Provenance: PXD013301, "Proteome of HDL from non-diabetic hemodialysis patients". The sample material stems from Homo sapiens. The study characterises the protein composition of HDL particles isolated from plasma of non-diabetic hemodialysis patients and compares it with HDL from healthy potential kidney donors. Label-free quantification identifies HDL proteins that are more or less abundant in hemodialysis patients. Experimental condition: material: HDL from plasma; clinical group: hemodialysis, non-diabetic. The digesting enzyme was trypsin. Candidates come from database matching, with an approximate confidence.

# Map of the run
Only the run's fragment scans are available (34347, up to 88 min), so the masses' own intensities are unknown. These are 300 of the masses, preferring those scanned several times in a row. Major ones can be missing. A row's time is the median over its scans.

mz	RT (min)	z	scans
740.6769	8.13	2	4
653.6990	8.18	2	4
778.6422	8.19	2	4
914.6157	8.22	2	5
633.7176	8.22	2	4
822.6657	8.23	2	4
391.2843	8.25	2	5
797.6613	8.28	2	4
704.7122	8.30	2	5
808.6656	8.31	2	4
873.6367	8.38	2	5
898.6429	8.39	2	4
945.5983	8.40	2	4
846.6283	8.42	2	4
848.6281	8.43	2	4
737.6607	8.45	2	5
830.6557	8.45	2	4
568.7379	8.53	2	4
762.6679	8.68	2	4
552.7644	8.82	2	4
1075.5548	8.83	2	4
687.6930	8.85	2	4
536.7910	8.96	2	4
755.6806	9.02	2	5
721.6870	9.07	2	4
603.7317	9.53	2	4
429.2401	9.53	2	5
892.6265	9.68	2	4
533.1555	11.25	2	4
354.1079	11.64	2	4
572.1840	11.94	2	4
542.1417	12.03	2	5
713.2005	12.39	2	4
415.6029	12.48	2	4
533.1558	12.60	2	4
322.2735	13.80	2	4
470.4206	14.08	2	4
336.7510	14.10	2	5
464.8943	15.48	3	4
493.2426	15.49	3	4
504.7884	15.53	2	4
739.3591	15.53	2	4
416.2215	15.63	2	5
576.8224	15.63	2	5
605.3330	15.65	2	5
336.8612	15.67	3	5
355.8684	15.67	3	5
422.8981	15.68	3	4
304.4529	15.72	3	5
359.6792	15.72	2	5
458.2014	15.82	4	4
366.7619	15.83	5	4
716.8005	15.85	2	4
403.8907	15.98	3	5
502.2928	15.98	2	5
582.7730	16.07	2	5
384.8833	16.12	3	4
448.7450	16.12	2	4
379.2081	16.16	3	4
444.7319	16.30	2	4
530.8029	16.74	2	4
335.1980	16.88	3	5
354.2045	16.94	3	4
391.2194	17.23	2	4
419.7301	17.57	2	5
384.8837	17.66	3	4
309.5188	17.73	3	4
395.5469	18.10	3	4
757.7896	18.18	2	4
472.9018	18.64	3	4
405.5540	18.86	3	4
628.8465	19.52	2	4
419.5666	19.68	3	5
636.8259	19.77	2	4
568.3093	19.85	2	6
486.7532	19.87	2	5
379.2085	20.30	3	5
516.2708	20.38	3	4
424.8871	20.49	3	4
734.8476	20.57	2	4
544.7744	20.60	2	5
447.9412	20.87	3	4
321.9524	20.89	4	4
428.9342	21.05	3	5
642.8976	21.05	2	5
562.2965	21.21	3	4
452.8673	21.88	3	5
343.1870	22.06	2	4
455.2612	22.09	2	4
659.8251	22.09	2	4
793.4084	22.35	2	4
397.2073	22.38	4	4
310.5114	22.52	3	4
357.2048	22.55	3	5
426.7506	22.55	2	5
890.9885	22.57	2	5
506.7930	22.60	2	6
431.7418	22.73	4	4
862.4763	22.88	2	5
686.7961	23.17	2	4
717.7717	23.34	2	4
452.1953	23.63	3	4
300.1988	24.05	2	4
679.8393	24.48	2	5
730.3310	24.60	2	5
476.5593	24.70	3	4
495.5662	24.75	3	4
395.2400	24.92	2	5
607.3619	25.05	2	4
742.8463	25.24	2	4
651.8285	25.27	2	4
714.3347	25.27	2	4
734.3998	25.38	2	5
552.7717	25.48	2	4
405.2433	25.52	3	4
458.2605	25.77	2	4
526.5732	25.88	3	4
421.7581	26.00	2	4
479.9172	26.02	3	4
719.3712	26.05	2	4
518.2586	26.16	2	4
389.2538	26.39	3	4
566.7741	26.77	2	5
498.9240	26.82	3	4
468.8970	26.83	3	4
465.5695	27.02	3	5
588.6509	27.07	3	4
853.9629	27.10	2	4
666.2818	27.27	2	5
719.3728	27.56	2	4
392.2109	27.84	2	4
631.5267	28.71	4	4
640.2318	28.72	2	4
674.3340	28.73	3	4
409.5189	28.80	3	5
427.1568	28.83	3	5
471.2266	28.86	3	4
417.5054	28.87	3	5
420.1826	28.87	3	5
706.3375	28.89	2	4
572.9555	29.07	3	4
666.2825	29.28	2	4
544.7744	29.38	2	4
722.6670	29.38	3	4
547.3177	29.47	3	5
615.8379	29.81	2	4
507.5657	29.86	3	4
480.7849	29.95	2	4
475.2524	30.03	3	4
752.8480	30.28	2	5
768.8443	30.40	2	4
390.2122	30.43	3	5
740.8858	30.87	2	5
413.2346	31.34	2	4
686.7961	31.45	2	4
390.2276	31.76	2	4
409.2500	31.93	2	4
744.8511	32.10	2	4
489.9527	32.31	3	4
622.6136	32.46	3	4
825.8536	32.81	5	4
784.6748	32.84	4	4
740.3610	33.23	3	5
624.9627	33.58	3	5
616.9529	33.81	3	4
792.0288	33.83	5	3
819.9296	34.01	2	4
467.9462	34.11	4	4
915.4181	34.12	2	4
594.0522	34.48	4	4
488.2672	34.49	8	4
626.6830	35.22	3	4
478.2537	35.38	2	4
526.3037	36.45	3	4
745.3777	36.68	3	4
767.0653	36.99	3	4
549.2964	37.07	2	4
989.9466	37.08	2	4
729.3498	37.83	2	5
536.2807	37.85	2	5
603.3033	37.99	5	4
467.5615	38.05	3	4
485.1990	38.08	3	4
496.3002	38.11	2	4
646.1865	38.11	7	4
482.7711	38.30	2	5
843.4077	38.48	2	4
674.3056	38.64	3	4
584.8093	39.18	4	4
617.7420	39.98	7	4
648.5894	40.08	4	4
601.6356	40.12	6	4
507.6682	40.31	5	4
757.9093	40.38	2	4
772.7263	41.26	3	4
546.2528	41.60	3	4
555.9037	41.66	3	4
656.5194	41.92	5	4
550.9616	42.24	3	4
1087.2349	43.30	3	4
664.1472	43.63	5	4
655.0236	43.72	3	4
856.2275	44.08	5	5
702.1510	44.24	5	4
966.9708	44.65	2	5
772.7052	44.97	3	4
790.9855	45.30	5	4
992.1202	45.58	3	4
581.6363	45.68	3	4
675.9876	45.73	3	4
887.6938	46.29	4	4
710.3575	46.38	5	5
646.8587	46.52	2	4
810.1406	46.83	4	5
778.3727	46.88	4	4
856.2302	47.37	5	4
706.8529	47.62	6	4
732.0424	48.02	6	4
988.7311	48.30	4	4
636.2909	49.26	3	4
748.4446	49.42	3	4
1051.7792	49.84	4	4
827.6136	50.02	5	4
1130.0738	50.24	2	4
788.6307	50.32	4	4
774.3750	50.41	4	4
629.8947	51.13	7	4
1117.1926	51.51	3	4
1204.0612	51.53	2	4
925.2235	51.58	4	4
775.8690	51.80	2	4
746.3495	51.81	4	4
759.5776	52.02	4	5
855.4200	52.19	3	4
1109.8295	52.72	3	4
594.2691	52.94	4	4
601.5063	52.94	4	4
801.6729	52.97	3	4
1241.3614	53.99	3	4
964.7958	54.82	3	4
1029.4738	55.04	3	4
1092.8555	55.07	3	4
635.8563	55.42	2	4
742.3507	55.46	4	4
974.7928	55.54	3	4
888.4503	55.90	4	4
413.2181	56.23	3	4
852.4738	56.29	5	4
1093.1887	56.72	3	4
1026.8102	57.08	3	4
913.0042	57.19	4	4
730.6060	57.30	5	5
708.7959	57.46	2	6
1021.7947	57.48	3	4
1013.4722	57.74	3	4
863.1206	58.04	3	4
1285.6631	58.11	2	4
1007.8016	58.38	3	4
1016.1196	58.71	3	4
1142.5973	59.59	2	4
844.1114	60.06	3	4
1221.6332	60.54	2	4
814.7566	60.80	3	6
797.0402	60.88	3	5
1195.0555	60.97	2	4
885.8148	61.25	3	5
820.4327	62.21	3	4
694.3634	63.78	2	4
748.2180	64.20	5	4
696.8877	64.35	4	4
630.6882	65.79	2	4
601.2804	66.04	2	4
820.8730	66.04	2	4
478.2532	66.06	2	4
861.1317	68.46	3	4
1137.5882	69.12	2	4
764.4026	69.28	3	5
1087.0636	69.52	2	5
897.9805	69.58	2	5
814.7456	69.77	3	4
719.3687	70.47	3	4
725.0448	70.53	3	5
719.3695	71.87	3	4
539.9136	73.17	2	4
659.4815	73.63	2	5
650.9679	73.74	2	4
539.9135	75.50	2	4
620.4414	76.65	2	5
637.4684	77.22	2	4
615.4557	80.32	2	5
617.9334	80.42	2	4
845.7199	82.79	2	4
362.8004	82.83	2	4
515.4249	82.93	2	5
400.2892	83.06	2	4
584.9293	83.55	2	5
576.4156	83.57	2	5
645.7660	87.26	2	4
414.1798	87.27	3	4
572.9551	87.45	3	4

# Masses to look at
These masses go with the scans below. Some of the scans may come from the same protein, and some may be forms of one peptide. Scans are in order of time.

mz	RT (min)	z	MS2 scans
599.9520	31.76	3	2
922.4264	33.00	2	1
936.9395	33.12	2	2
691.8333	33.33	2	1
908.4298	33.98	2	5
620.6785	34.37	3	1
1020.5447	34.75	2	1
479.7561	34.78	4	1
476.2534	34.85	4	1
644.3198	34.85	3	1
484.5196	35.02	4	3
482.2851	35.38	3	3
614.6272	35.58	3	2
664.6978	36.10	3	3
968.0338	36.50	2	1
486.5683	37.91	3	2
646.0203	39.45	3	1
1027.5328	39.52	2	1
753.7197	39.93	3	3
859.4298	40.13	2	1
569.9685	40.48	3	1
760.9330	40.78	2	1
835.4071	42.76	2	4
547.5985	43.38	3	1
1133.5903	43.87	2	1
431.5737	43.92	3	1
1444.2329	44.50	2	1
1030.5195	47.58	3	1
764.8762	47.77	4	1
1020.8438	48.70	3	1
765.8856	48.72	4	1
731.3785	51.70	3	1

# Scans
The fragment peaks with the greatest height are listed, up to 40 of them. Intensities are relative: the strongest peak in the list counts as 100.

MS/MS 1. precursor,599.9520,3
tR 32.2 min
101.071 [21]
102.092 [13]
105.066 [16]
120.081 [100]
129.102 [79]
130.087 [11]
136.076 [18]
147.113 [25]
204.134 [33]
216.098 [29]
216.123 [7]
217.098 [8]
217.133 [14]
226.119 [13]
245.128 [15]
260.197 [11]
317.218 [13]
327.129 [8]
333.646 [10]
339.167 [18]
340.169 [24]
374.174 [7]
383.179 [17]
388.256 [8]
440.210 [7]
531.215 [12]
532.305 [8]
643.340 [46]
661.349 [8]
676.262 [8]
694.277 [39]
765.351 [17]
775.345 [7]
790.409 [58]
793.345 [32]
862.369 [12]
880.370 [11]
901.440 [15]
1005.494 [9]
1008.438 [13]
First choice: DSGRDYVSQFE(-h2o)GSALGK
Estimated probability: 80%
Peaks accounted for: immonium Q at 101.071; immonium F at 120.081; y1-H2O at 129.102; y1-NH3 at 130.087; immonium Y at 136.076; y1 at 147.113; y2 at 204.134; SQ internal at 216.098; y3 at 317.218; E(-h2o)GSA internal at 327.129; y4 at 388.256; b5 at 531.215; y6 at 532.305; y7 at 643.340; b6-H2O at 676.262; b6 at 694.277; a7 at 765.351; b7-H2O at 775.345; y8 at 790.409; b7 at 793.345; b8-H2O at 862.369; b8 at 880.370; y9-NH3 at 901.440; y10 at 1005.494; b9 at 1008.438

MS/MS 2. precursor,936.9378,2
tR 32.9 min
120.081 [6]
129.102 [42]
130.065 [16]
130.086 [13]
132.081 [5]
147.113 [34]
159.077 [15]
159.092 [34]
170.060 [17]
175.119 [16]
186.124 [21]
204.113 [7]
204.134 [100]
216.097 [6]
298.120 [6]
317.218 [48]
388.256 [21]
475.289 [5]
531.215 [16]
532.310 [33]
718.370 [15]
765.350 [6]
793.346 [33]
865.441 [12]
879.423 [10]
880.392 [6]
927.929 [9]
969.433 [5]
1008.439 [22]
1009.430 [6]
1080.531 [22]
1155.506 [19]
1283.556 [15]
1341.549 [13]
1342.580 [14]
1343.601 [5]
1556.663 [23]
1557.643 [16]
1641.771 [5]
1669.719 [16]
First choice: DSGRDYVSQFE(cam)GSALGK
Estimated probability: 75%
Peaks accounted for: immonium F at 120.081; y1-H2O at 129.102; y1-NH3 at 130.086; y1 at 147.113; SA internal at 159.077; y2-H2O at 186.124; y2 at 204.134; SQ internal at 216.097; y3 at 317.218; y4 at 388.256; y5 at 475.289; b5 at 531.215; y6 at 532.310; y7 at 718.370; a7 at 765.350; b7 at 793.346; y8 at 865.441; y16(2+) at 879.423; precursor-H2O(2+) at 927.929; b9 at 1008.439; y10 at 1080.531; b10 at 1155.506; b14 at 1556.663

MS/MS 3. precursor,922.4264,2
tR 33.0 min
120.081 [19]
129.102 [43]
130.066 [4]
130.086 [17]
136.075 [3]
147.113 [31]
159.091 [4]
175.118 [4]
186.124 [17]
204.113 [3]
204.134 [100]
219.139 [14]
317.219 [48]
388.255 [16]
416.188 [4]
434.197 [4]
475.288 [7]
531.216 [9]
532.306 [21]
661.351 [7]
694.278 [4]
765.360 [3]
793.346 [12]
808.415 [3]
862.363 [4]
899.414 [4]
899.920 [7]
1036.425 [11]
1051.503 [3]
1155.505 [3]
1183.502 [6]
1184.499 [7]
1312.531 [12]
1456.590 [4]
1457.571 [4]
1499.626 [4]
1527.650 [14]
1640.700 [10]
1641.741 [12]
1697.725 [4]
First choice: DSGRDYVS(fo)QFEGSALGK
Estimated probability: 80%
Peaks accounted for: immonium F at 120.081; y1-H2O at 129.102; y1-NH3 at 130.086; immonium Y at 136.075; y1 at 147.113; y2-H2O at 186.124; y2 at 204.134; y3 at 317.219; y4 at 388.255; b4 at 416.188; y5 at 475.288; b5 at 531.216; y6 at 532.306; y7 at 661.351; b6 at 694.278; b7 at 793.346; y8 at 808.415; b9 at 1036.425; y10 at 1051.503; a10 at 1155.505; b10 at 1183.502; b10 isotope at 1184.499; b11 at 1312.531; b13 at 1456.590; b14 at 1527.650; b15 at 1640.700; b16 at 1697.725

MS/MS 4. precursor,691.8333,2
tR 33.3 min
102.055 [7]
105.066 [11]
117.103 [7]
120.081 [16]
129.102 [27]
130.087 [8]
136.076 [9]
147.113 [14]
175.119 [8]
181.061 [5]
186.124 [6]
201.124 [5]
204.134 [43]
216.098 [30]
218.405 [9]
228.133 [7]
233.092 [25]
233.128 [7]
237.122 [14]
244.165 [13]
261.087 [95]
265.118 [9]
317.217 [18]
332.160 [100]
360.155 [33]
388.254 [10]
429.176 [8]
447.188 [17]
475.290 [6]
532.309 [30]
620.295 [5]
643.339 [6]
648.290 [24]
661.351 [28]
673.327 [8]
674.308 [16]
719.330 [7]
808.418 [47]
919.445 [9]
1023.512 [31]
First choice: D(-h2o)YVSQFEGSALGK
Estimated probability: 90%
Peaks accounted for: immonium E at 102.055; immonium F at 120.081; y1-H2O at 129.102; y1-NH3 at 130.087; immonium Y at 136.076; y1 at 147.113; y2-H2O at 186.124; y2 at 204.134; SQ internal at 216.098; a2 at 233.092; b2 at 261.087; y3 at 317.217; a3 at 332.160; b3 at 360.155; y4 at 388.254; b4-H2O at 429.176; b4 at 447.188; y5 at 475.290; y6 at 532.309; y7-H2O at 643.339; y7 at 661.351; y8 at 808.418; y9-NH3 at 919.445; y10 at 1023.512

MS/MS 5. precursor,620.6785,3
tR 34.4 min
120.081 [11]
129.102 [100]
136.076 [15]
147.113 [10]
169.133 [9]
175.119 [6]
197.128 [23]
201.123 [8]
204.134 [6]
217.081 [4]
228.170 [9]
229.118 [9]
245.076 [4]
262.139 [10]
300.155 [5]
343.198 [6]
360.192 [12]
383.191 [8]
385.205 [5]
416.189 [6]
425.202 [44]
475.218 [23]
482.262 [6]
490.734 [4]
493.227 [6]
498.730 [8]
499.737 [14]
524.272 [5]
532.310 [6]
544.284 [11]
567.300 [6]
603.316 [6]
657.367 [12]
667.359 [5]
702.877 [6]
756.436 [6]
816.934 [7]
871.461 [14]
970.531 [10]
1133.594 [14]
First choice: VKDLATVYVDVLKD(-h2o)SGR
Estimated probability: 65%
Also possible: VKDLATVYVDVLKDS(-h2o)GR 25%
Peaks accounted for (best match): immonium Y at 136.076; y1 at 175.119; b2 at 228.170; DLA internal at 300.155; b3 at 343.198; y4 at 416.189; y5 at 544.284; y10(2+) at 567.300; y6 at 657.367; y12(2+) at 667.359; y13(2+) at 702.877; y7 at 756.436; y15(2+) at 816.934; y8 at 871.461; y9 at 970.531; y10 at 1133.594

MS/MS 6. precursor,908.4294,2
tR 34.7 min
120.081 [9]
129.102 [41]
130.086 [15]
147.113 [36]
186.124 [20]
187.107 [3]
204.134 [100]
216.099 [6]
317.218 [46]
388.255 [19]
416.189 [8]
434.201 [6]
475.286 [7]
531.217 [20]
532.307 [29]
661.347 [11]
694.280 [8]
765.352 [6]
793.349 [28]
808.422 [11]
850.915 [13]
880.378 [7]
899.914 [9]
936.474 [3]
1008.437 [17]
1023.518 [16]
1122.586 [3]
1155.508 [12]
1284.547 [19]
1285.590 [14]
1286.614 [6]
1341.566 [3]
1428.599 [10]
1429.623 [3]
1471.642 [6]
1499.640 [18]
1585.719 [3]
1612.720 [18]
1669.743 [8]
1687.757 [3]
Against scan 4, this peptide measures about 433.19 Da heavier. The peaks in common include that scan's y2, y3, y4, y5, y6, y7, y8 and y10. Moved by the same mass: that scan's b2 to 694.280 (b6 here), b3 to 793.349 (b7 here), b4 to 880.378 (b8 here).
First choice: DSGRDYVSQFEGSALGK
Estimated probability: 99%
Peaks accounted for: immonium F at 120.081; y1-H2O at 129.102; y1-NH3 at 130.086; y1 at 147.113; y2-H2O at 186.124; y2-NH3 at 187.107; y2 at 204.134; SQ internal at 216.099; y3 at 317.218; y4 at 388.255; b4 at 416.189; y5 at 475.286; b5 at 531.217; y6 at 532.307; y7 at 661.347; b6 at 694.280; a7 at 765.352; b7 at 793.349; y8 at 808.422; y16(2+) at 850.915; b8 at 880.378; precursor-NH3(2+) at 899.914; y9 at 936.474; b9 at 1008.437; y10 at 1023.518; y11 at 1122.586; b10 at 1155.508; b11 at 1284.547; b12 at 1341.566; b13 at 1428.599; a14 at 1471.642; b14 at 1499.640; b15 at 1612.720; b16 at 1669.743

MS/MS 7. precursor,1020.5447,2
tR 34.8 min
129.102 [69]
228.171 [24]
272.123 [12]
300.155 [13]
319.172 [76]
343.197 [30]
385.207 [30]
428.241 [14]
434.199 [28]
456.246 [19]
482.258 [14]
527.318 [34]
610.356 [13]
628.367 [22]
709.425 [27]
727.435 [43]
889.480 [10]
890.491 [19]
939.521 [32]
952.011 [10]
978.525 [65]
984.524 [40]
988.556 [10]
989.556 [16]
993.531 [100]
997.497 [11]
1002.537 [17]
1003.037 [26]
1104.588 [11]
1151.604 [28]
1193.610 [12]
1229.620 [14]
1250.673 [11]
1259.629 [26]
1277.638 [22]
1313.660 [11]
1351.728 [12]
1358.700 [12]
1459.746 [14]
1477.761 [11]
First choice: VKDLATVYVDVLK(hex)DSGR
Estimated probability: 90%
Peaks accounted for: b2 at 228.171; DLA internal at 300.155; y3 at 319.172; b3 at 343.197; y4 at 434.199; b5 at 527.318; b6-H2O at 610.356; b6 at 628.367; b7-H2O at 709.425; b7 at 727.435; b8 at 890.491; b10 at 1104.588; y10 at 1313.660

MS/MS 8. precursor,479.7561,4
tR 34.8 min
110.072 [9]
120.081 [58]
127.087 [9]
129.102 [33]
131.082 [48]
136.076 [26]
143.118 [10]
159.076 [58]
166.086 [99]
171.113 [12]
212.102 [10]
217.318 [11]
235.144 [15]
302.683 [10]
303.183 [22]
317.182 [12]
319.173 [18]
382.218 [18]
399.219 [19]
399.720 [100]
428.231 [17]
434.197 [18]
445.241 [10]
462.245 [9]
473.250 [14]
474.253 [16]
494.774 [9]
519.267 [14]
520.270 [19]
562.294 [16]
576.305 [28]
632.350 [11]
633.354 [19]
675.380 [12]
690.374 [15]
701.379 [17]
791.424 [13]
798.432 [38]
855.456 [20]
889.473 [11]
First choice: VKDLATVYVDVLKDSGR with a potassium ion in place of a proton (+37.956 Da) (unlocalised)
Estimated probability: 40%
Peaks accounted for: immonium Y at 136.076; y3 at 319.173; y4 at 434.197; y8(2+) at 445.241; y9(2+) at 494.774; y5 at 562.294; y10(2+) at 576.305; y6 at 675.380; y8 at 889.473

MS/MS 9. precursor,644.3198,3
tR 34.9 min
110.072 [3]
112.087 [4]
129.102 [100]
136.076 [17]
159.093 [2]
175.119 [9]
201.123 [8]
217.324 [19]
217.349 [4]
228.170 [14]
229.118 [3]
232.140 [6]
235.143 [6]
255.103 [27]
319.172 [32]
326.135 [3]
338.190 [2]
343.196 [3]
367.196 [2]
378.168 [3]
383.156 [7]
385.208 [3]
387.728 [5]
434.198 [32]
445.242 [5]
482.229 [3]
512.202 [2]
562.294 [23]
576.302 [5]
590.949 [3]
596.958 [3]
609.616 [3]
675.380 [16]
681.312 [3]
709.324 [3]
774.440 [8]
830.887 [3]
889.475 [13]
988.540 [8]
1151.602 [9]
Against scan 7, the neutral mass is about 109.14 Da lighter. Recurring here: that scan's b2, y3 and y4.
First choice: VKDLATVYVDVLKDSGR with an iron(III) ion in place of three protons (+52.911 Da); the site is not settled
Estimated probability: 90%
Peaks accounted for: immonium R-NH3 at 112.087; immonium Y at 136.076; y1 at 175.119; TV internal at 201.123; b2 at 228.170; y2 at 232.140; b4(2+) at 255.103; y3 at 319.172; y6(2+) at 338.190; YVD internal at 378.168; y7(2+) at 387.728; y4 at 434.198; y8(2+) at 445.242; y5 at 562.294; y10(2+) at 576.302; y6 at 675.380; y7 at 774.440; y8 at 889.475; y9 at 988.540; y10 at 1151.602

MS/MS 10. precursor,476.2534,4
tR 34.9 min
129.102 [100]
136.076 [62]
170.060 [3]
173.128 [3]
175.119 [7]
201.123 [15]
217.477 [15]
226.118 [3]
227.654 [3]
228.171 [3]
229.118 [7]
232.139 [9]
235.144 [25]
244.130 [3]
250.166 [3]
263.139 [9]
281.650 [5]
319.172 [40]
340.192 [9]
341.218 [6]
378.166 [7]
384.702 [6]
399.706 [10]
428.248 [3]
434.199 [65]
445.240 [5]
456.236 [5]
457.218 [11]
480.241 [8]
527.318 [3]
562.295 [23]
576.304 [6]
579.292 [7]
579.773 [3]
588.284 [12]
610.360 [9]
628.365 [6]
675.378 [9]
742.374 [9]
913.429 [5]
Against scan 9, this peptide measures about 28.95 Da lighter. The peaks in common include that scan's b2, y1, y2, y3, y4, y5 and y6.
First choice: VKDLATVYVDVLKDSGR, carrying an aluminium ion in place of three protons (+23.958 Da) at an undetermined site
Estimated probability: 90%
Peaks accounted for: immonium Y at 136.076; TV-CO internal at 173.128; y1 at 175.119; TV internal at 201.123; b2 at 228.171; DL internal at 229.118; y2 at 232.139; VY-CO internal at 235.144; KD internal at 244.130; VY internal at 263.139; y5(2+) at 281.650; y3 at 319.172; KDLA internal at 428.248; y4 at 434.199; y8(2+) at 457.218; D(al)VLK internal at 480.241; b5 at 527.318; y5 at 562.295; y10-NH3(2+) at 579.773; y10(2+) at 588.284; b6-H2O at 610.360; b6 at 628.365; y6 at 675.378; y8 at 913.429

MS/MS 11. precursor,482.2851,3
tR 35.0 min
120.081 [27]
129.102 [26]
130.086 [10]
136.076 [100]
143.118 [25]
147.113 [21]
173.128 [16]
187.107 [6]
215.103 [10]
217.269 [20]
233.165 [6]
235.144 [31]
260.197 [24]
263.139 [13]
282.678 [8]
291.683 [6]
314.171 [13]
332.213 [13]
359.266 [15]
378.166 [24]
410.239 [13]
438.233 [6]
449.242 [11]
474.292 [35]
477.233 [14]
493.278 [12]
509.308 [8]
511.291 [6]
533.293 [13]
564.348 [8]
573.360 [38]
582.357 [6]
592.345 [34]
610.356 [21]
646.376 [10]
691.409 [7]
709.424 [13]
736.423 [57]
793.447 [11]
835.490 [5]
First choice: VKD(-h2o)LATVYVDVLK
Estimated probability: 75%
Also possible: VKDLAT(-h2o)VYVDVLK 10%
Peaks accounted for (best match): y1-H2O at 129.102; y1-NH3 at 130.086; immonium Y at 136.076; y1 at 147.113; VD-CO internal at 187.107; VD internal at 215.103; VY-CO internal at 235.144; y2 at 260.197; VY internal at 263.139; VDV internal at 314.171; y3 at 359.266; YVD internal at 378.166; KD(-h2o)LA internal at 410.239; y4 at 474.292; VYVD internal at 477.233; b5 at 509.308; y5 at 573.360; a6 at 582.357; b6-H2O at 592.345; b6 at 610.356; b7-H2O at 691.409; b7 at 709.424; y6 at 736.423; y7 at 835.490

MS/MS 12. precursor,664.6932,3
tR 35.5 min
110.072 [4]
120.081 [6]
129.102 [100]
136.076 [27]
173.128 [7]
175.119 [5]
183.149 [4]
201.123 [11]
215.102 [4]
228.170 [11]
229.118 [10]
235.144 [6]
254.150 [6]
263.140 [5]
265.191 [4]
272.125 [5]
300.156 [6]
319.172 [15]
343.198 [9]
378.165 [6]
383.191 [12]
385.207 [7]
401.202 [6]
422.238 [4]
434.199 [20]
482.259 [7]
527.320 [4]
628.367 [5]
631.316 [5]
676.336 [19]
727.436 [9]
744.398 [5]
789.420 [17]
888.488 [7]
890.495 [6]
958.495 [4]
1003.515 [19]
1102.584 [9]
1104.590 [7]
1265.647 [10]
Against scan 7, this peptide measures about 48.02 Da lighter. Recurring here: scan 7's b3, b5, b6, b7, b8, b10, y3 and y4. Moved by the same mass: that scan's y10 to 1265.647.
First choice: VKDLATVYVDVLK(glut)DSGR
Estimated probability: 90%
Peaks accounted for: immonium Y at 136.076; TV-CO internal at 173.128; y1 at 175.119; TV internal at 201.123; VD internal at 215.102; b2 at 228.170; DL internal at 229.118; VY-CO internal at 235.144; VY internal at 263.140; DLA internal at 300.156; y3 at 319.172; b3 at 343.198; YVD internal at 378.165; DLAT internal at 401.202; y4 at 434.199; b5 at 527.320; b6 at 628.367; y5 at 676.336; b7 at 727.436; y6 at 789.420; y7 at 888.488; b8 at 890.495; y8 at 1003.515; y9 at 1102.584; b10 at 1104.590; y10 at 1265.647

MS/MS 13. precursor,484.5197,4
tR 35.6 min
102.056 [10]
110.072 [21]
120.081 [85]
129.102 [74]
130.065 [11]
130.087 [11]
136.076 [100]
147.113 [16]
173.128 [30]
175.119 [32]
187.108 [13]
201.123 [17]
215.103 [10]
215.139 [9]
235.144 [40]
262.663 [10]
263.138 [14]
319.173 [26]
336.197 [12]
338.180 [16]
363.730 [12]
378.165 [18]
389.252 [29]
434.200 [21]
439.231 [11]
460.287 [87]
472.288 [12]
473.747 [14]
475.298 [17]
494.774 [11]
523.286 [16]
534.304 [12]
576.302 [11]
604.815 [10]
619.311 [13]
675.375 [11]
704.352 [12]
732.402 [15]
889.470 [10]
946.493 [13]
Compared with scan 9, the neutral mass is about 4.11 Da heavier. Shared peaks include scan 9's y1, y3 and y4.
First choice: VKDLATVYVDVLK(cam)DSGR
Estimated probability: 70%
Peaks accounted for: immonium Y at 136.076; y1 at 175.119; y3 at 319.173; YVD internal at 378.165; y4 at 434.200; y8(2+) at 473.747; y9(2+) at 523.286; y10(2+) at 604.815; y5 at 619.311; y6 at 732.402; y8 at 946.493

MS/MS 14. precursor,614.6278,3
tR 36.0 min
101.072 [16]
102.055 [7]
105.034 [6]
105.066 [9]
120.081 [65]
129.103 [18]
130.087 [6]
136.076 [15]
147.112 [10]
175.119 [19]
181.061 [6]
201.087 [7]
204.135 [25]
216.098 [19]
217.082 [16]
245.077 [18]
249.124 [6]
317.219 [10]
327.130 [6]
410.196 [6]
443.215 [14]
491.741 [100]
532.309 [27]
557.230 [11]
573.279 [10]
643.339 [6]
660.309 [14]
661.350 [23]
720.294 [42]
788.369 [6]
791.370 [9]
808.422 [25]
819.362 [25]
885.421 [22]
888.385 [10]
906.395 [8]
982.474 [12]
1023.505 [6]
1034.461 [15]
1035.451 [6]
Relative to scan 6, this peptide measures about 26.02 Da heavier. The peaks in common include scan 6's y1, y2, y3, y6, y7, y8 and y10. Shifted by that mass: scan 6's b5 to 557.230, b6 to 720.294, b7 to 819.362, b8 to 906.395, b9 to 1034.461.
First choice: (+26)-DSGRDYVSQFEGSALGK
Estimated probability: 80%
Peaks accounted for: immonium Q at 101.072; immonium E at 102.055; immonium F at 120.081; y1-H2O at 129.103; y1-NH3 at 130.087; immonium Y at 136.076; y1 at 147.112; a2 at 201.087; y2 at 204.135; SQ internal at 216.098; y3 at 317.219; y6 at 532.309; b5 at 557.230; y7-H2O at 643.339; y7 at 661.350; b6 at 720.294; a7 at 791.370; y8 at 808.422; b7 at 819.362; b8-H2O at 888.385; b8 at 906.395; y10 at 1023.505; b9 at 1034.461

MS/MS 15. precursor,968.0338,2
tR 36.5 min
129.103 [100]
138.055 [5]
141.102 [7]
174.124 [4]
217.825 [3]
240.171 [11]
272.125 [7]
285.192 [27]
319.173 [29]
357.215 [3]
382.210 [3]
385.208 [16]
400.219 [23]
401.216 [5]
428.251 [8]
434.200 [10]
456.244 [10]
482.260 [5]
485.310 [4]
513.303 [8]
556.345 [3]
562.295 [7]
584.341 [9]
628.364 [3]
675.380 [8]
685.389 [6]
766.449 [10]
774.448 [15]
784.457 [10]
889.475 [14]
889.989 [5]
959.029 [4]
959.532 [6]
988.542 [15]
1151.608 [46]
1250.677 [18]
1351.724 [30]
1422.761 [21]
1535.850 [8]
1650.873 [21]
Against scan 9, this peptide measures about 4.12 Da heavier. Shared peaks include that scan's y3, y4, y5, y6, y7, y8, y9 and y10.
First choice: (cam)-VKDLATVYVDVLKDSGR
Estimated probability: 85%
Peaks accounted for: a1 at 129.103; b2 at 285.192; y3 at 319.173; KDL internal at 357.215; b3-H2O at 382.210; b3 at 400.219; KDLA internal at 428.251; y4 at 434.200; a4 at 485.310; b4 at 513.303; a5 at 556.345; y5 at 562.295; b5 at 584.341; y6 at 675.380; b6 at 685.389; b7-H2O at 766.449; y7 at 774.448; b7 at 784.457; y8 at 889.475; y16(2+) at 889.989; precursor-H2O(2+) at 959.029; precursor-H2O(2+) isotope at 959.532; y9 at 988.542; y10 at 1151.608; y11 at 1250.677; y12 at 1351.724; y13 at 1422.761; y14 at 1535.850; y15 at 1650.873

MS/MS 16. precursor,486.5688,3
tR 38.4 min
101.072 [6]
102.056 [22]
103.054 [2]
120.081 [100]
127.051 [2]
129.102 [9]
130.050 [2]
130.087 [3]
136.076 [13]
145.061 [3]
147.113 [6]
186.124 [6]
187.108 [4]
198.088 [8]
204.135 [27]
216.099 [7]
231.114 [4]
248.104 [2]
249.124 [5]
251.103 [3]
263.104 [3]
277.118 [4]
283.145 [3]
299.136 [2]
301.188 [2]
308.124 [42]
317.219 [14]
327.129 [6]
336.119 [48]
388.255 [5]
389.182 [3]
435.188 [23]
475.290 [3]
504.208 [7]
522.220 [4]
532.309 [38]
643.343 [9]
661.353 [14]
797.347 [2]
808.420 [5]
Against scan 4, this peptide measures about 75.03 Da heavier. The peaks in common include that scan's y1, y2, y3, y4, y5, y6, y7 and y8. Moved by the same mass: that scan's b2 to 336.119, b3 to 435.188, b4 to 522.220.
First choice: (cam)-DYVSQFEGSALGK
Estimated probability: 65%
Also possible: D(cam)YVSQFEGSALGK 10%
Peaks accounted for (best match): immonium Q at 101.072; immonium E at 102.056; immonium F at 120.081; y1-H2O at 129.102; y1-NH3 at 130.087; immonium Y at 136.076; a1 at 145.061; y1 at 147.113; y2-H2O at 186.124; y2-NH3 at 187.108; SQ-H2O internal at 198.088; y2 at 204.135; SQ internal at 216.099; FE-CO internal at 249.124; FE internal at 277.118; a2 at 308.124; y3 at 317.219; b2 at 336.119; y4 at 388.255; b3 at 435.188; y5 at 475.290; b4-H2O at 504.208; b4 at 522.220; y6 at 532.309; y7-H2O at 643.343; y7 at 661.353; b6 at 797.347; y8 at 808.420

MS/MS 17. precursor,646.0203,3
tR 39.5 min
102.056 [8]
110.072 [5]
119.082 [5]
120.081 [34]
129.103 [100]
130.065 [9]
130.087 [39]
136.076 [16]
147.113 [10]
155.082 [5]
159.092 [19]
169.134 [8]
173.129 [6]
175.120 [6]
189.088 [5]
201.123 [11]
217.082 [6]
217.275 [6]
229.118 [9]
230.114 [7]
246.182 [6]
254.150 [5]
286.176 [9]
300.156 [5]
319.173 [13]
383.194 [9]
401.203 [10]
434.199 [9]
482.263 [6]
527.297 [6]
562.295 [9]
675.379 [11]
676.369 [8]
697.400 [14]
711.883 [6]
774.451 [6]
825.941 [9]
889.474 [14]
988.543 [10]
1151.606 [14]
Compared with scan 15, the neutral mass is about 0.99 Da heavier. Shared peaks include scan 15's y3, y4, y5, y6, y7, y8, y9 and y10. Moved by the same mass: that scan's b2 to 286.176, b3 to 401.203.
First choice: VK(cm)DLATVYVDVLKDSGR
Estimated probability: 70%
Peaks accounted for: immonium Y at 136.076; y1 at 175.120; b2 at 286.176; DLA internal at 300.156; y3 at 319.173; b3-H2O at 383.194; b3 at 401.203; y4 at 434.199; y5 at 562.295; y6 at 675.379; y12(2+) at 676.369; y13(2+) at 711.883; y7 at 774.451; y15(2+) at 825.941; y8 at 889.474; y9 at 988.543; y10 at 1151.606

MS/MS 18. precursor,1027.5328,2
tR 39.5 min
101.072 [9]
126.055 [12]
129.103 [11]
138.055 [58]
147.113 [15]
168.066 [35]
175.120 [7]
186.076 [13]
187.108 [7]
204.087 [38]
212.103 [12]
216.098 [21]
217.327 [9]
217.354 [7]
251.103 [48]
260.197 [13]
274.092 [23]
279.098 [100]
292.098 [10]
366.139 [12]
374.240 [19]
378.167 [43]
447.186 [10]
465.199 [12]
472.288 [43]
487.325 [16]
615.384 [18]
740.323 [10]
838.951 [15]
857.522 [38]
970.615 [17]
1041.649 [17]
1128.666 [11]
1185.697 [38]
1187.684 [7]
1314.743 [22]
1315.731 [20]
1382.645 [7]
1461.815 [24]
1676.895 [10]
First choice: DYVSQFEGSALGK(cam)QLNLK
Estimated probability: 75%
Peaks accounted for: immonium Q at 101.072; y1-H2O at 129.103; y1 at 147.113; VS internal at 187.108; SQ internal at 216.098; a2 at 251.103; y2 at 260.197; b2 at 279.098; y3 at 374.240; b3 at 378.167; b4-H2O at 447.186; b4 at 465.199; y4 at 487.325; y5 at 615.384; b6 at 740.323; y15(2+) at 838.951; y7 at 857.522; y8 at 970.615; y9 at 1041.649; y10 at 1128.666; y11 at 1185.697; y12 at 1314.743; y13 at 1461.815; y15 at 1676.895

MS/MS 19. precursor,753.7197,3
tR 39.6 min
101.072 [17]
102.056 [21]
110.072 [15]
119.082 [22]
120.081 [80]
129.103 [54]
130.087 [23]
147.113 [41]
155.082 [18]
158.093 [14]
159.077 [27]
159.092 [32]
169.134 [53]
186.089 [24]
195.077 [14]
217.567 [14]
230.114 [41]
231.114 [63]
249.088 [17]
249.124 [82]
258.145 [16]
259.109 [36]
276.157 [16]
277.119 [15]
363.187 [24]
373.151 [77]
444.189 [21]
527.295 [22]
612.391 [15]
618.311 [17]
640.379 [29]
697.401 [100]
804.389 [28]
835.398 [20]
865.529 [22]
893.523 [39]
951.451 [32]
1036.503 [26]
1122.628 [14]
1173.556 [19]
First choice: LREQLGPVTQE(cam)FWDNLEK
Estimated probability: 90%
Peaks accounted for: immonium Q at 101.072; immonium E at 102.056; immonium F at 120.081; y1-H2O at 129.103; y1-NH3 at 130.087; y1 at 147.113; immonium W at 159.092; y2-H2O at 258.145; y2 at 276.157; b4 at 527.295; y5 at 618.311; b5 at 640.379; b6 at 697.401; y6 at 804.389; a8 at 865.529; b8 at 893.523; y7 at 951.451; b10 at 1122.628

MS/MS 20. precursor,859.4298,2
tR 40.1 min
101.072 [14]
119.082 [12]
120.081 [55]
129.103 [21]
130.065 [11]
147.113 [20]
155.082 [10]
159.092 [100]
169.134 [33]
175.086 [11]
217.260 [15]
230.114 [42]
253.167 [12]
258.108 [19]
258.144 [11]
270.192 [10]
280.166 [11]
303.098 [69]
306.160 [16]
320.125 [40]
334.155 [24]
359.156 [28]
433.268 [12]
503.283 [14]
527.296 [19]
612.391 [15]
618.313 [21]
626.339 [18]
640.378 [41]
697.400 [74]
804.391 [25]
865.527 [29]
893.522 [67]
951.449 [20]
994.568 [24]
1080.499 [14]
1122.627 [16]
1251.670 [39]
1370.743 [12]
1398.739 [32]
Against scan 19, the neutral mass is about 541.29 Da lighter. The peaks in common include that scan's b4, b5, b6, b8 and b10.
First choice: LREQLGPVTQEFWD
Estimated probability: 99%
Peaks accounted for: immonium Q at 101.072; immonium F at 120.081; GP internal at 155.082; immonium W at 159.092; TQ internal at 230.114; b2-NH3 at 253.167; EQ internal at 258.108; b2 at 270.192; FW-CO internal at 306.160; y2 at 320.125; FW internal at 334.155; TQE internal at 359.156; b4 at 527.296; b11(2+) at 626.339; b5 at 640.378; b6 at 697.400; a8 at 865.527; b8 at 893.522; b9 at 994.568; b10 at 1122.627; b11 at 1251.670; a12 at 1370.743; b12 at 1398.739

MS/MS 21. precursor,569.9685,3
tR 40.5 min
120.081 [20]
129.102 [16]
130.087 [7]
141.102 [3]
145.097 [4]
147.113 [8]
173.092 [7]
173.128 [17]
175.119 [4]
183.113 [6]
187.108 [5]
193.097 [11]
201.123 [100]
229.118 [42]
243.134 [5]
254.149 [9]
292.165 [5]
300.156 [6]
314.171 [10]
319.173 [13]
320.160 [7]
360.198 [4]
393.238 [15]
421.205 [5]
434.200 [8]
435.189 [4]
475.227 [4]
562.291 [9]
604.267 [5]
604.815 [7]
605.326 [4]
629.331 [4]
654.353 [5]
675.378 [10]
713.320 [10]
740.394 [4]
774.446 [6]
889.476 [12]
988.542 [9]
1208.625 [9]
First choice: unknown

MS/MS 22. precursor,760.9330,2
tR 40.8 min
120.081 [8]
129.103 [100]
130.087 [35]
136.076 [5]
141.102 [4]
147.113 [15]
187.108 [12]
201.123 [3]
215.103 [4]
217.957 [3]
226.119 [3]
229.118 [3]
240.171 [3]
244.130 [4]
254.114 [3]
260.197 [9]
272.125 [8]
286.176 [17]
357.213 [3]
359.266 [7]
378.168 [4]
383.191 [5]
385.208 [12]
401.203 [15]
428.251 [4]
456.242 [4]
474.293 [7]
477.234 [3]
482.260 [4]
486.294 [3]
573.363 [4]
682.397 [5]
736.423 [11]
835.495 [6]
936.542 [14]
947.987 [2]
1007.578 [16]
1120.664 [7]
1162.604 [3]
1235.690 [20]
First choice: VK(cm)DLATVYVDVLK
Estimated probability: 45%
Also possible: (cm)-VKDLATVYVDVLK 15%
Peaks accounted for (best match): y1-H2O at 129.103; y1-NH3 at 130.087; immonium Y at 136.076; y1 at 147.113; VD-CO internal at 187.108; TV internal at 201.123; VD internal at 215.103; DL internal at 229.118; y2 at 260.197; b2 at 286.176; y3 at 359.266; YVD internal at 378.168; b3-H2O at 383.191; b3 at 401.203; y4 at 474.293; VYVD internal at 477.234; y5 at 573.363; y6 at 736.423; y7 at 835.495; y8 at 936.542; y9 at 1007.578; y10 at 1120.664; b10 at 1162.604; y11 at 1235.690

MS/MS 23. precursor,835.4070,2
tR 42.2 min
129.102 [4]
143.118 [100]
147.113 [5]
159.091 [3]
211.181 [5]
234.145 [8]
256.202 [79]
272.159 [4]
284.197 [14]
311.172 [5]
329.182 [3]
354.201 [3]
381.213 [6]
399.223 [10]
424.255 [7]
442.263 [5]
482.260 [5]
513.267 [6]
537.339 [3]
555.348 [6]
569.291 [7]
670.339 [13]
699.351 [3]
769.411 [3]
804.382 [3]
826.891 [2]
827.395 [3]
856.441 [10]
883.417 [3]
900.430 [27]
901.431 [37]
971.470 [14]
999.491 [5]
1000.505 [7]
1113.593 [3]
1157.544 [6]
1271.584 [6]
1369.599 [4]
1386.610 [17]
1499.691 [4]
First choice: (cam)-LLDNWDSVTSTFSK
Estimated probability: 80%
Peaks accounted for: y1-H2O at 129.102; a1 at 143.118; y1 at 147.113; immonium W at 159.091; y2 at 234.145; a2 at 256.202; b2 at 284.197; y3 at 381.213; b3 at 399.223; y4 at 482.260; b4 at 513.267; y5 at 569.291; y6 at 670.339; b5 at 699.351; y7 at 769.411; precursor-NH3(2+) at 826.891; precursor-NH3(2+) isotope at 827.395; y8 at 856.441; y9 at 971.470; y10 at 1157.544; y11 at 1271.584; y12-NH3 at 1369.599; y12 at 1386.610; y13 at 1499.691

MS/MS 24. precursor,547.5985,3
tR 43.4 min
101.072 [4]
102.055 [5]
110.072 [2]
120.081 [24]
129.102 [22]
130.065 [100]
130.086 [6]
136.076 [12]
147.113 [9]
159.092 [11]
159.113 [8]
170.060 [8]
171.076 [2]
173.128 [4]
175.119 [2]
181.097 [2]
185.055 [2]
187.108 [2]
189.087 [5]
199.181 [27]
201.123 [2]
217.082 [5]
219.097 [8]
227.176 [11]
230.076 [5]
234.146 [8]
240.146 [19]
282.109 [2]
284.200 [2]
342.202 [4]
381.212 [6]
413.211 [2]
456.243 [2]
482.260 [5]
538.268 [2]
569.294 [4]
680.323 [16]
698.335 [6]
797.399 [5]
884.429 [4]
First choice: LLDNWDSVT(fo)STFSK
Estimated probability: 85%
Peaks accounted for: immonium F at 120.081; y1-H2O at 129.102; y1-NH3 at 130.086; y1 at 147.113; immonium W at 159.092; a2 at 199.181; b2 at 227.176; y2 at 234.146; b3 at 342.202; y3 at 381.212; b4 at 456.243; y4 at 482.260; y5 at 569.294; y6-H2O at 680.323; y6 at 698.335; y7 at 797.399; y8 at 884.429

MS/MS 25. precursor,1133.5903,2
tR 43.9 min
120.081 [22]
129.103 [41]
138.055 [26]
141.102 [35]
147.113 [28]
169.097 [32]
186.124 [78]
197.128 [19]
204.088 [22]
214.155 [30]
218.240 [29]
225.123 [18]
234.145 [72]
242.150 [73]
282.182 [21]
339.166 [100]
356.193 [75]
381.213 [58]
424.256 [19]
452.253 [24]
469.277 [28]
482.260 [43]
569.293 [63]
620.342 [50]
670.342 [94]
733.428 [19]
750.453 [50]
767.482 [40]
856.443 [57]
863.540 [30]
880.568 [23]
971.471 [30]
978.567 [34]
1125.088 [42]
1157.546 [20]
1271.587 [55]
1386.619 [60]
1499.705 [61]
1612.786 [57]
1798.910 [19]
Compared with scan 24, the neutral mass is about 625.39 Da heavier. The peaks in common include that scan's y1, y2, y3, y4 and y5.
First choice: QLNLK(cam)LLDNWDSVTSTFSK
Estimated probability: 90%
Peaks accounted for: immonium F at 120.081; y1-H2O at 129.103; y1 at 147.113; a2 at 214.155; b2-NH3 at 225.123; y2 at 234.145; b2 at 242.150; b3-NH3 at 339.166; b3 at 356.193; y3 at 381.213; b4-NH3 at 452.253; b4 at 469.277; y4 at 482.260; y5 at 569.293; y6 at 670.342; b6-NH3 at 750.453; b6 at 767.482; y8 at 856.443; b7-NH3 at 863.540; b7 at 880.568; y9 at 971.471; b8-NH3 at 978.567; precursor-NH3(2+) at 1125.088; y10 at 1157.546; y11 at 1271.587; y12 at 1386.619; y13 at 1499.705; y14 at 1612.786

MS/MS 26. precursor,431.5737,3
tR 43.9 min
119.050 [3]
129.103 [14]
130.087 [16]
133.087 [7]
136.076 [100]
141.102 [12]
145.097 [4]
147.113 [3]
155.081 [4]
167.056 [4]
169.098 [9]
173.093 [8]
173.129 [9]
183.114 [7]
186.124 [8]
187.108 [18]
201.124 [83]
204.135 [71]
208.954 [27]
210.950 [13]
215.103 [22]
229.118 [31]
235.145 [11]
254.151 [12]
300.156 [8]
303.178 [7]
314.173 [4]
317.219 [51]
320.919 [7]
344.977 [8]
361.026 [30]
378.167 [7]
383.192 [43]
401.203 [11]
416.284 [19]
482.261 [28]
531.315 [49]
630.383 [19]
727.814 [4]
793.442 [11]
First choice: unknown

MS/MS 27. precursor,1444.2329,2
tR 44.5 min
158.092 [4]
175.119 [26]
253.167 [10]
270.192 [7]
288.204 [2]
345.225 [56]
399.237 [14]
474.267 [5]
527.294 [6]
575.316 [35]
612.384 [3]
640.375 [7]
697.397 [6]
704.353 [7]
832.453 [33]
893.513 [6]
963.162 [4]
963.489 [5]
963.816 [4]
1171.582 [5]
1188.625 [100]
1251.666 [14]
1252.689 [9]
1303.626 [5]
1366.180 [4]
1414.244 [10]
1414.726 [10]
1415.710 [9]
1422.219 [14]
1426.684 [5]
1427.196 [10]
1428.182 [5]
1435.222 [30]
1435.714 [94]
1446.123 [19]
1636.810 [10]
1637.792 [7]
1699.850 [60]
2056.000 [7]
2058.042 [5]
Relative to scan 19, this peptide measures about 628.31 Da heavier. Shared peaks include scan 19's b4, b5, b6 and b8.
First choice: LREQLGPVTQEFWDNLEKETEGLR
Estimated probability: 99%
Peaks accounted for: y1-NH3 at 158.092; y1 at 175.119; b2-NH3 at 253.167; b2 at 270.192; y2 at 288.204; y3 at 345.225; b3 at 399.237; y4 at 474.267; b4 at 527.294; y5 at 575.316; a5 at 612.384; b5 at 640.375; b6 at 697.397; y6 at 704.353; y7 at 832.453; b8 at 893.513; y10-NH3 at 1171.582; y10 at 1188.625; b11 at 1251.666; precursor-H2O(2+) at 1435.222; precursor-NH3(2+) at 1435.714; y13 at 1636.810; b14 at 1699.850; b17 at 2056.000

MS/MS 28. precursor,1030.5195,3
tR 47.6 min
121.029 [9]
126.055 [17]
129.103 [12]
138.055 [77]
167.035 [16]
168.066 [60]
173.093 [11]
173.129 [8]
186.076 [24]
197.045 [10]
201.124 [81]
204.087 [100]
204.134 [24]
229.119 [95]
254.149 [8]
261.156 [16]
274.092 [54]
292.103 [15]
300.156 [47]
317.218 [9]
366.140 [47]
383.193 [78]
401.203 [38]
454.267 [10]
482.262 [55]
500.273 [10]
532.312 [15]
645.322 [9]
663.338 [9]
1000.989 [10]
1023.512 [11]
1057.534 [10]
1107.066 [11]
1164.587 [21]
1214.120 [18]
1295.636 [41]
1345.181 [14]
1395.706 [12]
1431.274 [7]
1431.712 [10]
First choice: DLATVYVDVLK(cam)DSGRDYVSQFEGSALGK
Estimated probability: 20%
Also possible: DLATVYVDVLKD(cam)SGRDYVSQFEGSALGK 10%; DLATVYVDVLKDSGRD(cam)YVSQFEGSALGK 10%
Peaks accounted for (best match): y1-H2O at 129.103; AT internal at 173.093; a2 at 201.124; y2 at 204.134; b2 at 229.119; b3 at 300.156; y3 at 317.218; b4-H2O at 383.193; b4 at 401.203; b5-H2O at 482.262; b5 at 500.273; y6 at 532.312; b6-H2O at 645.322; b6 at 663.338; y18(2+) at 1000.989; y10 at 1023.512; y19(2+) at 1057.534; y20(2+) at 1107.066; y21(2+) at 1164.587; y22(2+) at 1214.120; y23(2+) at 1295.636; y24(2+) at 1345.181; y25(2+) at 1395.706

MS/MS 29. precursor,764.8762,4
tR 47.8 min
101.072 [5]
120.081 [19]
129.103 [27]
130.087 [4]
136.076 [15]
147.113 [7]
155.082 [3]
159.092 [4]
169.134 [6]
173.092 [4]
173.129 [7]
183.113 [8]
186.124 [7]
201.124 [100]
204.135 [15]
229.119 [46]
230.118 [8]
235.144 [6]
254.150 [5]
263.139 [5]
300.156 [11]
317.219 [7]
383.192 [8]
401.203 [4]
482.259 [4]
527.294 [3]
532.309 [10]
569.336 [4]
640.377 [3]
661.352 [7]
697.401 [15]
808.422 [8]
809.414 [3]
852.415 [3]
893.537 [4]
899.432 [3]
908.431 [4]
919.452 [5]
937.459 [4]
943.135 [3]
First choice: DLATVYVDVLKDSGRDYVSQFEGSALGK with an aluminium ion in place of three protons (+23.958 Da) (unlocalised)
Estimated probability: 40%
Peaks accounted for: immonium Q at 101.072; immonium F at 120.081; y1-H2O at 129.103; y1-NH3 at 130.087; immonium Y at 136.076; y1 at 147.113; AT-H2O internal at 155.082; AT internal at 173.092; y2-H2O at 186.124; a2 at 201.124; y2 at 204.135; b2 at 229.119; VY-CO internal at 235.144; VY internal at 263.139; b3 at 300.156; y3 at 317.219; b4-H2O at 383.192; b4 at 401.203; b5-H2O at 482.259; y6 at 532.309; y7 at 661.352; y8 at 808.422; y17-H2O(2+) at 899.432; y17(2+) at 908.431; y9-NH3 at 919.452

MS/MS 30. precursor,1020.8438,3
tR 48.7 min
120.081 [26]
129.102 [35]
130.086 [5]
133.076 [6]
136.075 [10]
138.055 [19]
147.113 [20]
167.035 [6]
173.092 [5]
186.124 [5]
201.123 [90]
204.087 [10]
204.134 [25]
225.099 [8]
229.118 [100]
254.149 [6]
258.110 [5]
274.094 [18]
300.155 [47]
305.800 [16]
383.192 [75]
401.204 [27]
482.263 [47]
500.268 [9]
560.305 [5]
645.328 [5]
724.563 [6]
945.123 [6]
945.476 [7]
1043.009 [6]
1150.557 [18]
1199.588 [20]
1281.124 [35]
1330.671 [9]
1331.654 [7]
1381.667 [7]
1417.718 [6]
First choice: DLATVYVDVLKDSGRDYVSQFEGS(fo)ALGK
Estimated probability: 35%
Peaks accounted for: immonium F at 120.081; y1-H2O at 129.102; y1-NH3 at 130.086; immonium Y at 136.075; y1 at 147.113; AT internal at 173.092; y2-H2O at 186.124; a2 at 201.123; y2 at 204.134; b2 at 229.118; b3 at 300.155; b4-H2O at 383.192; b4 at 401.204; b5-H2O at 482.263; b5 at 500.268; y6 at 560.305; b6-H2O at 645.328; y19(2+) at 1043.009; y11 at 1150.557; y22(2+) at 1199.588; y23(2+) at 1281.124; y24(2+) at 1330.671

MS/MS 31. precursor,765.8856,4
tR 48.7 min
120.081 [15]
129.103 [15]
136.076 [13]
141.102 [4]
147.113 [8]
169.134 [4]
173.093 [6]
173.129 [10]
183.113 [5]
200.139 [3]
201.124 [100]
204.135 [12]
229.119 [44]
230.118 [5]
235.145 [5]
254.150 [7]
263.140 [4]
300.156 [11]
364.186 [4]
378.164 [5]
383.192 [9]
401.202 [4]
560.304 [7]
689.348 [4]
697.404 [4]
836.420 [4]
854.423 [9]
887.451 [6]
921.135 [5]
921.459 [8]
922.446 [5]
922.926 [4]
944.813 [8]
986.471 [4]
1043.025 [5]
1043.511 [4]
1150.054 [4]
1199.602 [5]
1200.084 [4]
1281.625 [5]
First choice: DLATVYVDVLKDSGRDYVSQFEGS(fo)ALGK
Estimated probability: 35%
Peaks accounted for: immonium F at 120.081; y1-H2O at 129.103; immonium Y at 136.076; y1 at 147.113; AT internal at 173.093; a2 at 201.124; y2 at 204.135; b2 at 229.119; VY-CO internal at 235.145; VY internal at 263.140; b3 at 300.156; TVY internal at 364.186; YVD internal at 378.164; b4-H2O at 383.192; b4 at 401.202; y6 at 560.304; y7 at 689.348; y8 at 836.420; y23(3+) at 854.423; y24(3+) at 887.451; y25(3+) at 921.135; y26(3+) at 944.813; y18(2+) at 986.471; y19(2+) at 1043.025; y21(2+) at 1150.054; y22(2+) at 1199.602

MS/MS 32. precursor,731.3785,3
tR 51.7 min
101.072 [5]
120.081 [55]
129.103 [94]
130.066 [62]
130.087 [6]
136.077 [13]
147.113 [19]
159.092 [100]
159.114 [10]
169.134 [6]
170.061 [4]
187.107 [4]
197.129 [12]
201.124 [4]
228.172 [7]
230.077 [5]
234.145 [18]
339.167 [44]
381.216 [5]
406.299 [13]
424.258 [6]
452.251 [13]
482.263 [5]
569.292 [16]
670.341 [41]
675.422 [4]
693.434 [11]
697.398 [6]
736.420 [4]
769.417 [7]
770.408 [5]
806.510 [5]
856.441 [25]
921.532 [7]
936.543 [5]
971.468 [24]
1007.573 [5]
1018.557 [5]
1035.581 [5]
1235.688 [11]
Against scan 25, the neutral mass is about 74.05 Da lighter. The peaks in common include scan 25's y1, y2, y3, y4, y5, y6, y8 and y9. Shifted by that mass: that scan's b6 to 693.434, b7 to 806.510.
First choice: (pyro)-QLNLKLLDNWDSVTSTFSK
Estimated probability: 99%
Peaks accounted for: immonium Q at 101.072; immonium F at 120.081; y1-H2O at 129.103; y1-NH3 at 130.087; y1 at 147.113; immonium W at 159.092; SV-CO internal at 159.114; SV internal at 187.107; a2 at 197.129; VT internal at 201.124; DN internal at 230.077; y2 at 234.145; b3 at 339.167; y3 at 381.216; a4 at 424.258; b4 at 452.251; y4 at 482.263; y5 at 569.292; y6 at 670.341; b6-H2O at 675.422; b6 at 693.434; y7 at 769.417; b7 at 806.510; y8 at 856.441; b8 at 921.532; y9 at 971.468; b9-NH3 at 1018.557; b9 at 1035.581

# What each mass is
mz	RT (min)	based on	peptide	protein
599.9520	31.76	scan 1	DSGRDYVSQFE(-h2o)GSALGK (uncertain)	APOA1, if the peptide is right
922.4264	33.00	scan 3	DSGRDYVS(fo)QFEGSALGK (uncertain)	APOA1, if the peptide is right
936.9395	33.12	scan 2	DSGRDYVSQFE(cam)GSALGK (uncertain)	APOA1, if the peptide is right
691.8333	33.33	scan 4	D(-h2o)YVSQFEGSALGK	APOA1
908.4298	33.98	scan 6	DSGRDYVSQFEGSALGK	APOA1
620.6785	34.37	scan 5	VKDLATVYVDVLKD(-h2o)SGR (site uncertain)	APOA1
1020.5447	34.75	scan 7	VKDLATVYVDVLK(hex)DSGR	APOA1
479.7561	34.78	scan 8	VKDLATVYVDVLKDSGR plus a potassium ion in place of a proton (+37.956 Da), site not determined (only a guess)	APOA1, if the peptide is right
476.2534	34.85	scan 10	VKDLATVYVDVLKDSGR plus an aluminium ion in place of three protons (+23.958 Da), site not determined	APOA1
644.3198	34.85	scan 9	VKDLATVYVDVLKDSGR plus an iron(III) ion in place of three protons (+52.911 Da), site not determined	APOA1
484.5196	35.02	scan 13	VKDLATVYVDVLK(cam)DSGR (uncertain)	APOA1, if the peptide is right
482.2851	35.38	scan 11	VKD(-h2o)LATVYVDVLK (site uncertain)	APOA1
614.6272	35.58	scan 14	(+26)-DSGRDYVSQFEGSALGK (uncertain)	APOA1, if the peptide is right
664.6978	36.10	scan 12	VKDLATVYVDVLK(glut)DSGR	APOA1
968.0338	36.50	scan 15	(cam)-VKDLATVYVDVLKDSGR	APOA1
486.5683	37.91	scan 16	(cam)-DYVSQFEGSALGK (uncertain)	APOA1, if the peptide is right
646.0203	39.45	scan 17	VK(cm)DLATVYVDVLKDSGR (uncertain)	APOA1, if the peptide is right
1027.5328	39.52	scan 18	DYVSQFEGSALGK(cam)QLNLK (uncertain)	APOA1, if the peptide is right
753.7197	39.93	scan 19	LREQLGPVTQE(cam)FWDNLEK	APOA1
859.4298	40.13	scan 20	LREQLGPVTQEFWD	APOA1
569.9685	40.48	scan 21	unknown	-
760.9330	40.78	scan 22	VK(cm)DLATVYVDVLK (only a guess)	APOA1, if the peptide is right
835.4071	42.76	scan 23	(cam)-LLDNWDSVTSTFSK (uncertain)	APOA1, if the peptide is right
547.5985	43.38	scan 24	LLDNWDSVT(fo)STFSK	APOA1
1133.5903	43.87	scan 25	QLNLK(cam)LLDNWDSVTSTFSK	APOA1
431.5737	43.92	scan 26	unknown	-
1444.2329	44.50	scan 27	LREQLGPVTQEFWDNLEKETEGLR	APOA1
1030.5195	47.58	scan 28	DLATVYVDVLK(cam)DSGRDYVSQFEGSALGK (only a guess)	APOA1, if the peptide is right
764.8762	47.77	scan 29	DLATVYVDVLKDSGRDYVSQFEGSALGK, carrying an aluminium ion in place of three protons (+23.958 Da) at an undetermined site (only a guess)	APOA1, if the peptide is right
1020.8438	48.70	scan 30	DLATVYVDVLKDSGRDYVSQFEGS(fo)ALGK (only a guess)	APOA1, if the peptide is right
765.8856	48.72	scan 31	DLATVYVDVLKDSGRDYVSQFEGS(fo)ALGK (only a guess)	APOA1, if the peptide is right
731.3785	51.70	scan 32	(pyro)-QLNLKLLDNWDSVTSTFSK	APOA1

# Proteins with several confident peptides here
- Scans 4, 5, 6, 7, 9, 10, 11, 12, 15, 19, 20, 24, 25, 27 and 32: 9 peptides of Apolipoprotein A-I (APOA1, P02647). These scans cover residues 35-107 of its 267 residues. Scans 1, 2, 3, 8, 13, 14, 16, 17, 18, 22, 23, 28, 29, 30 and 31 may belong here too.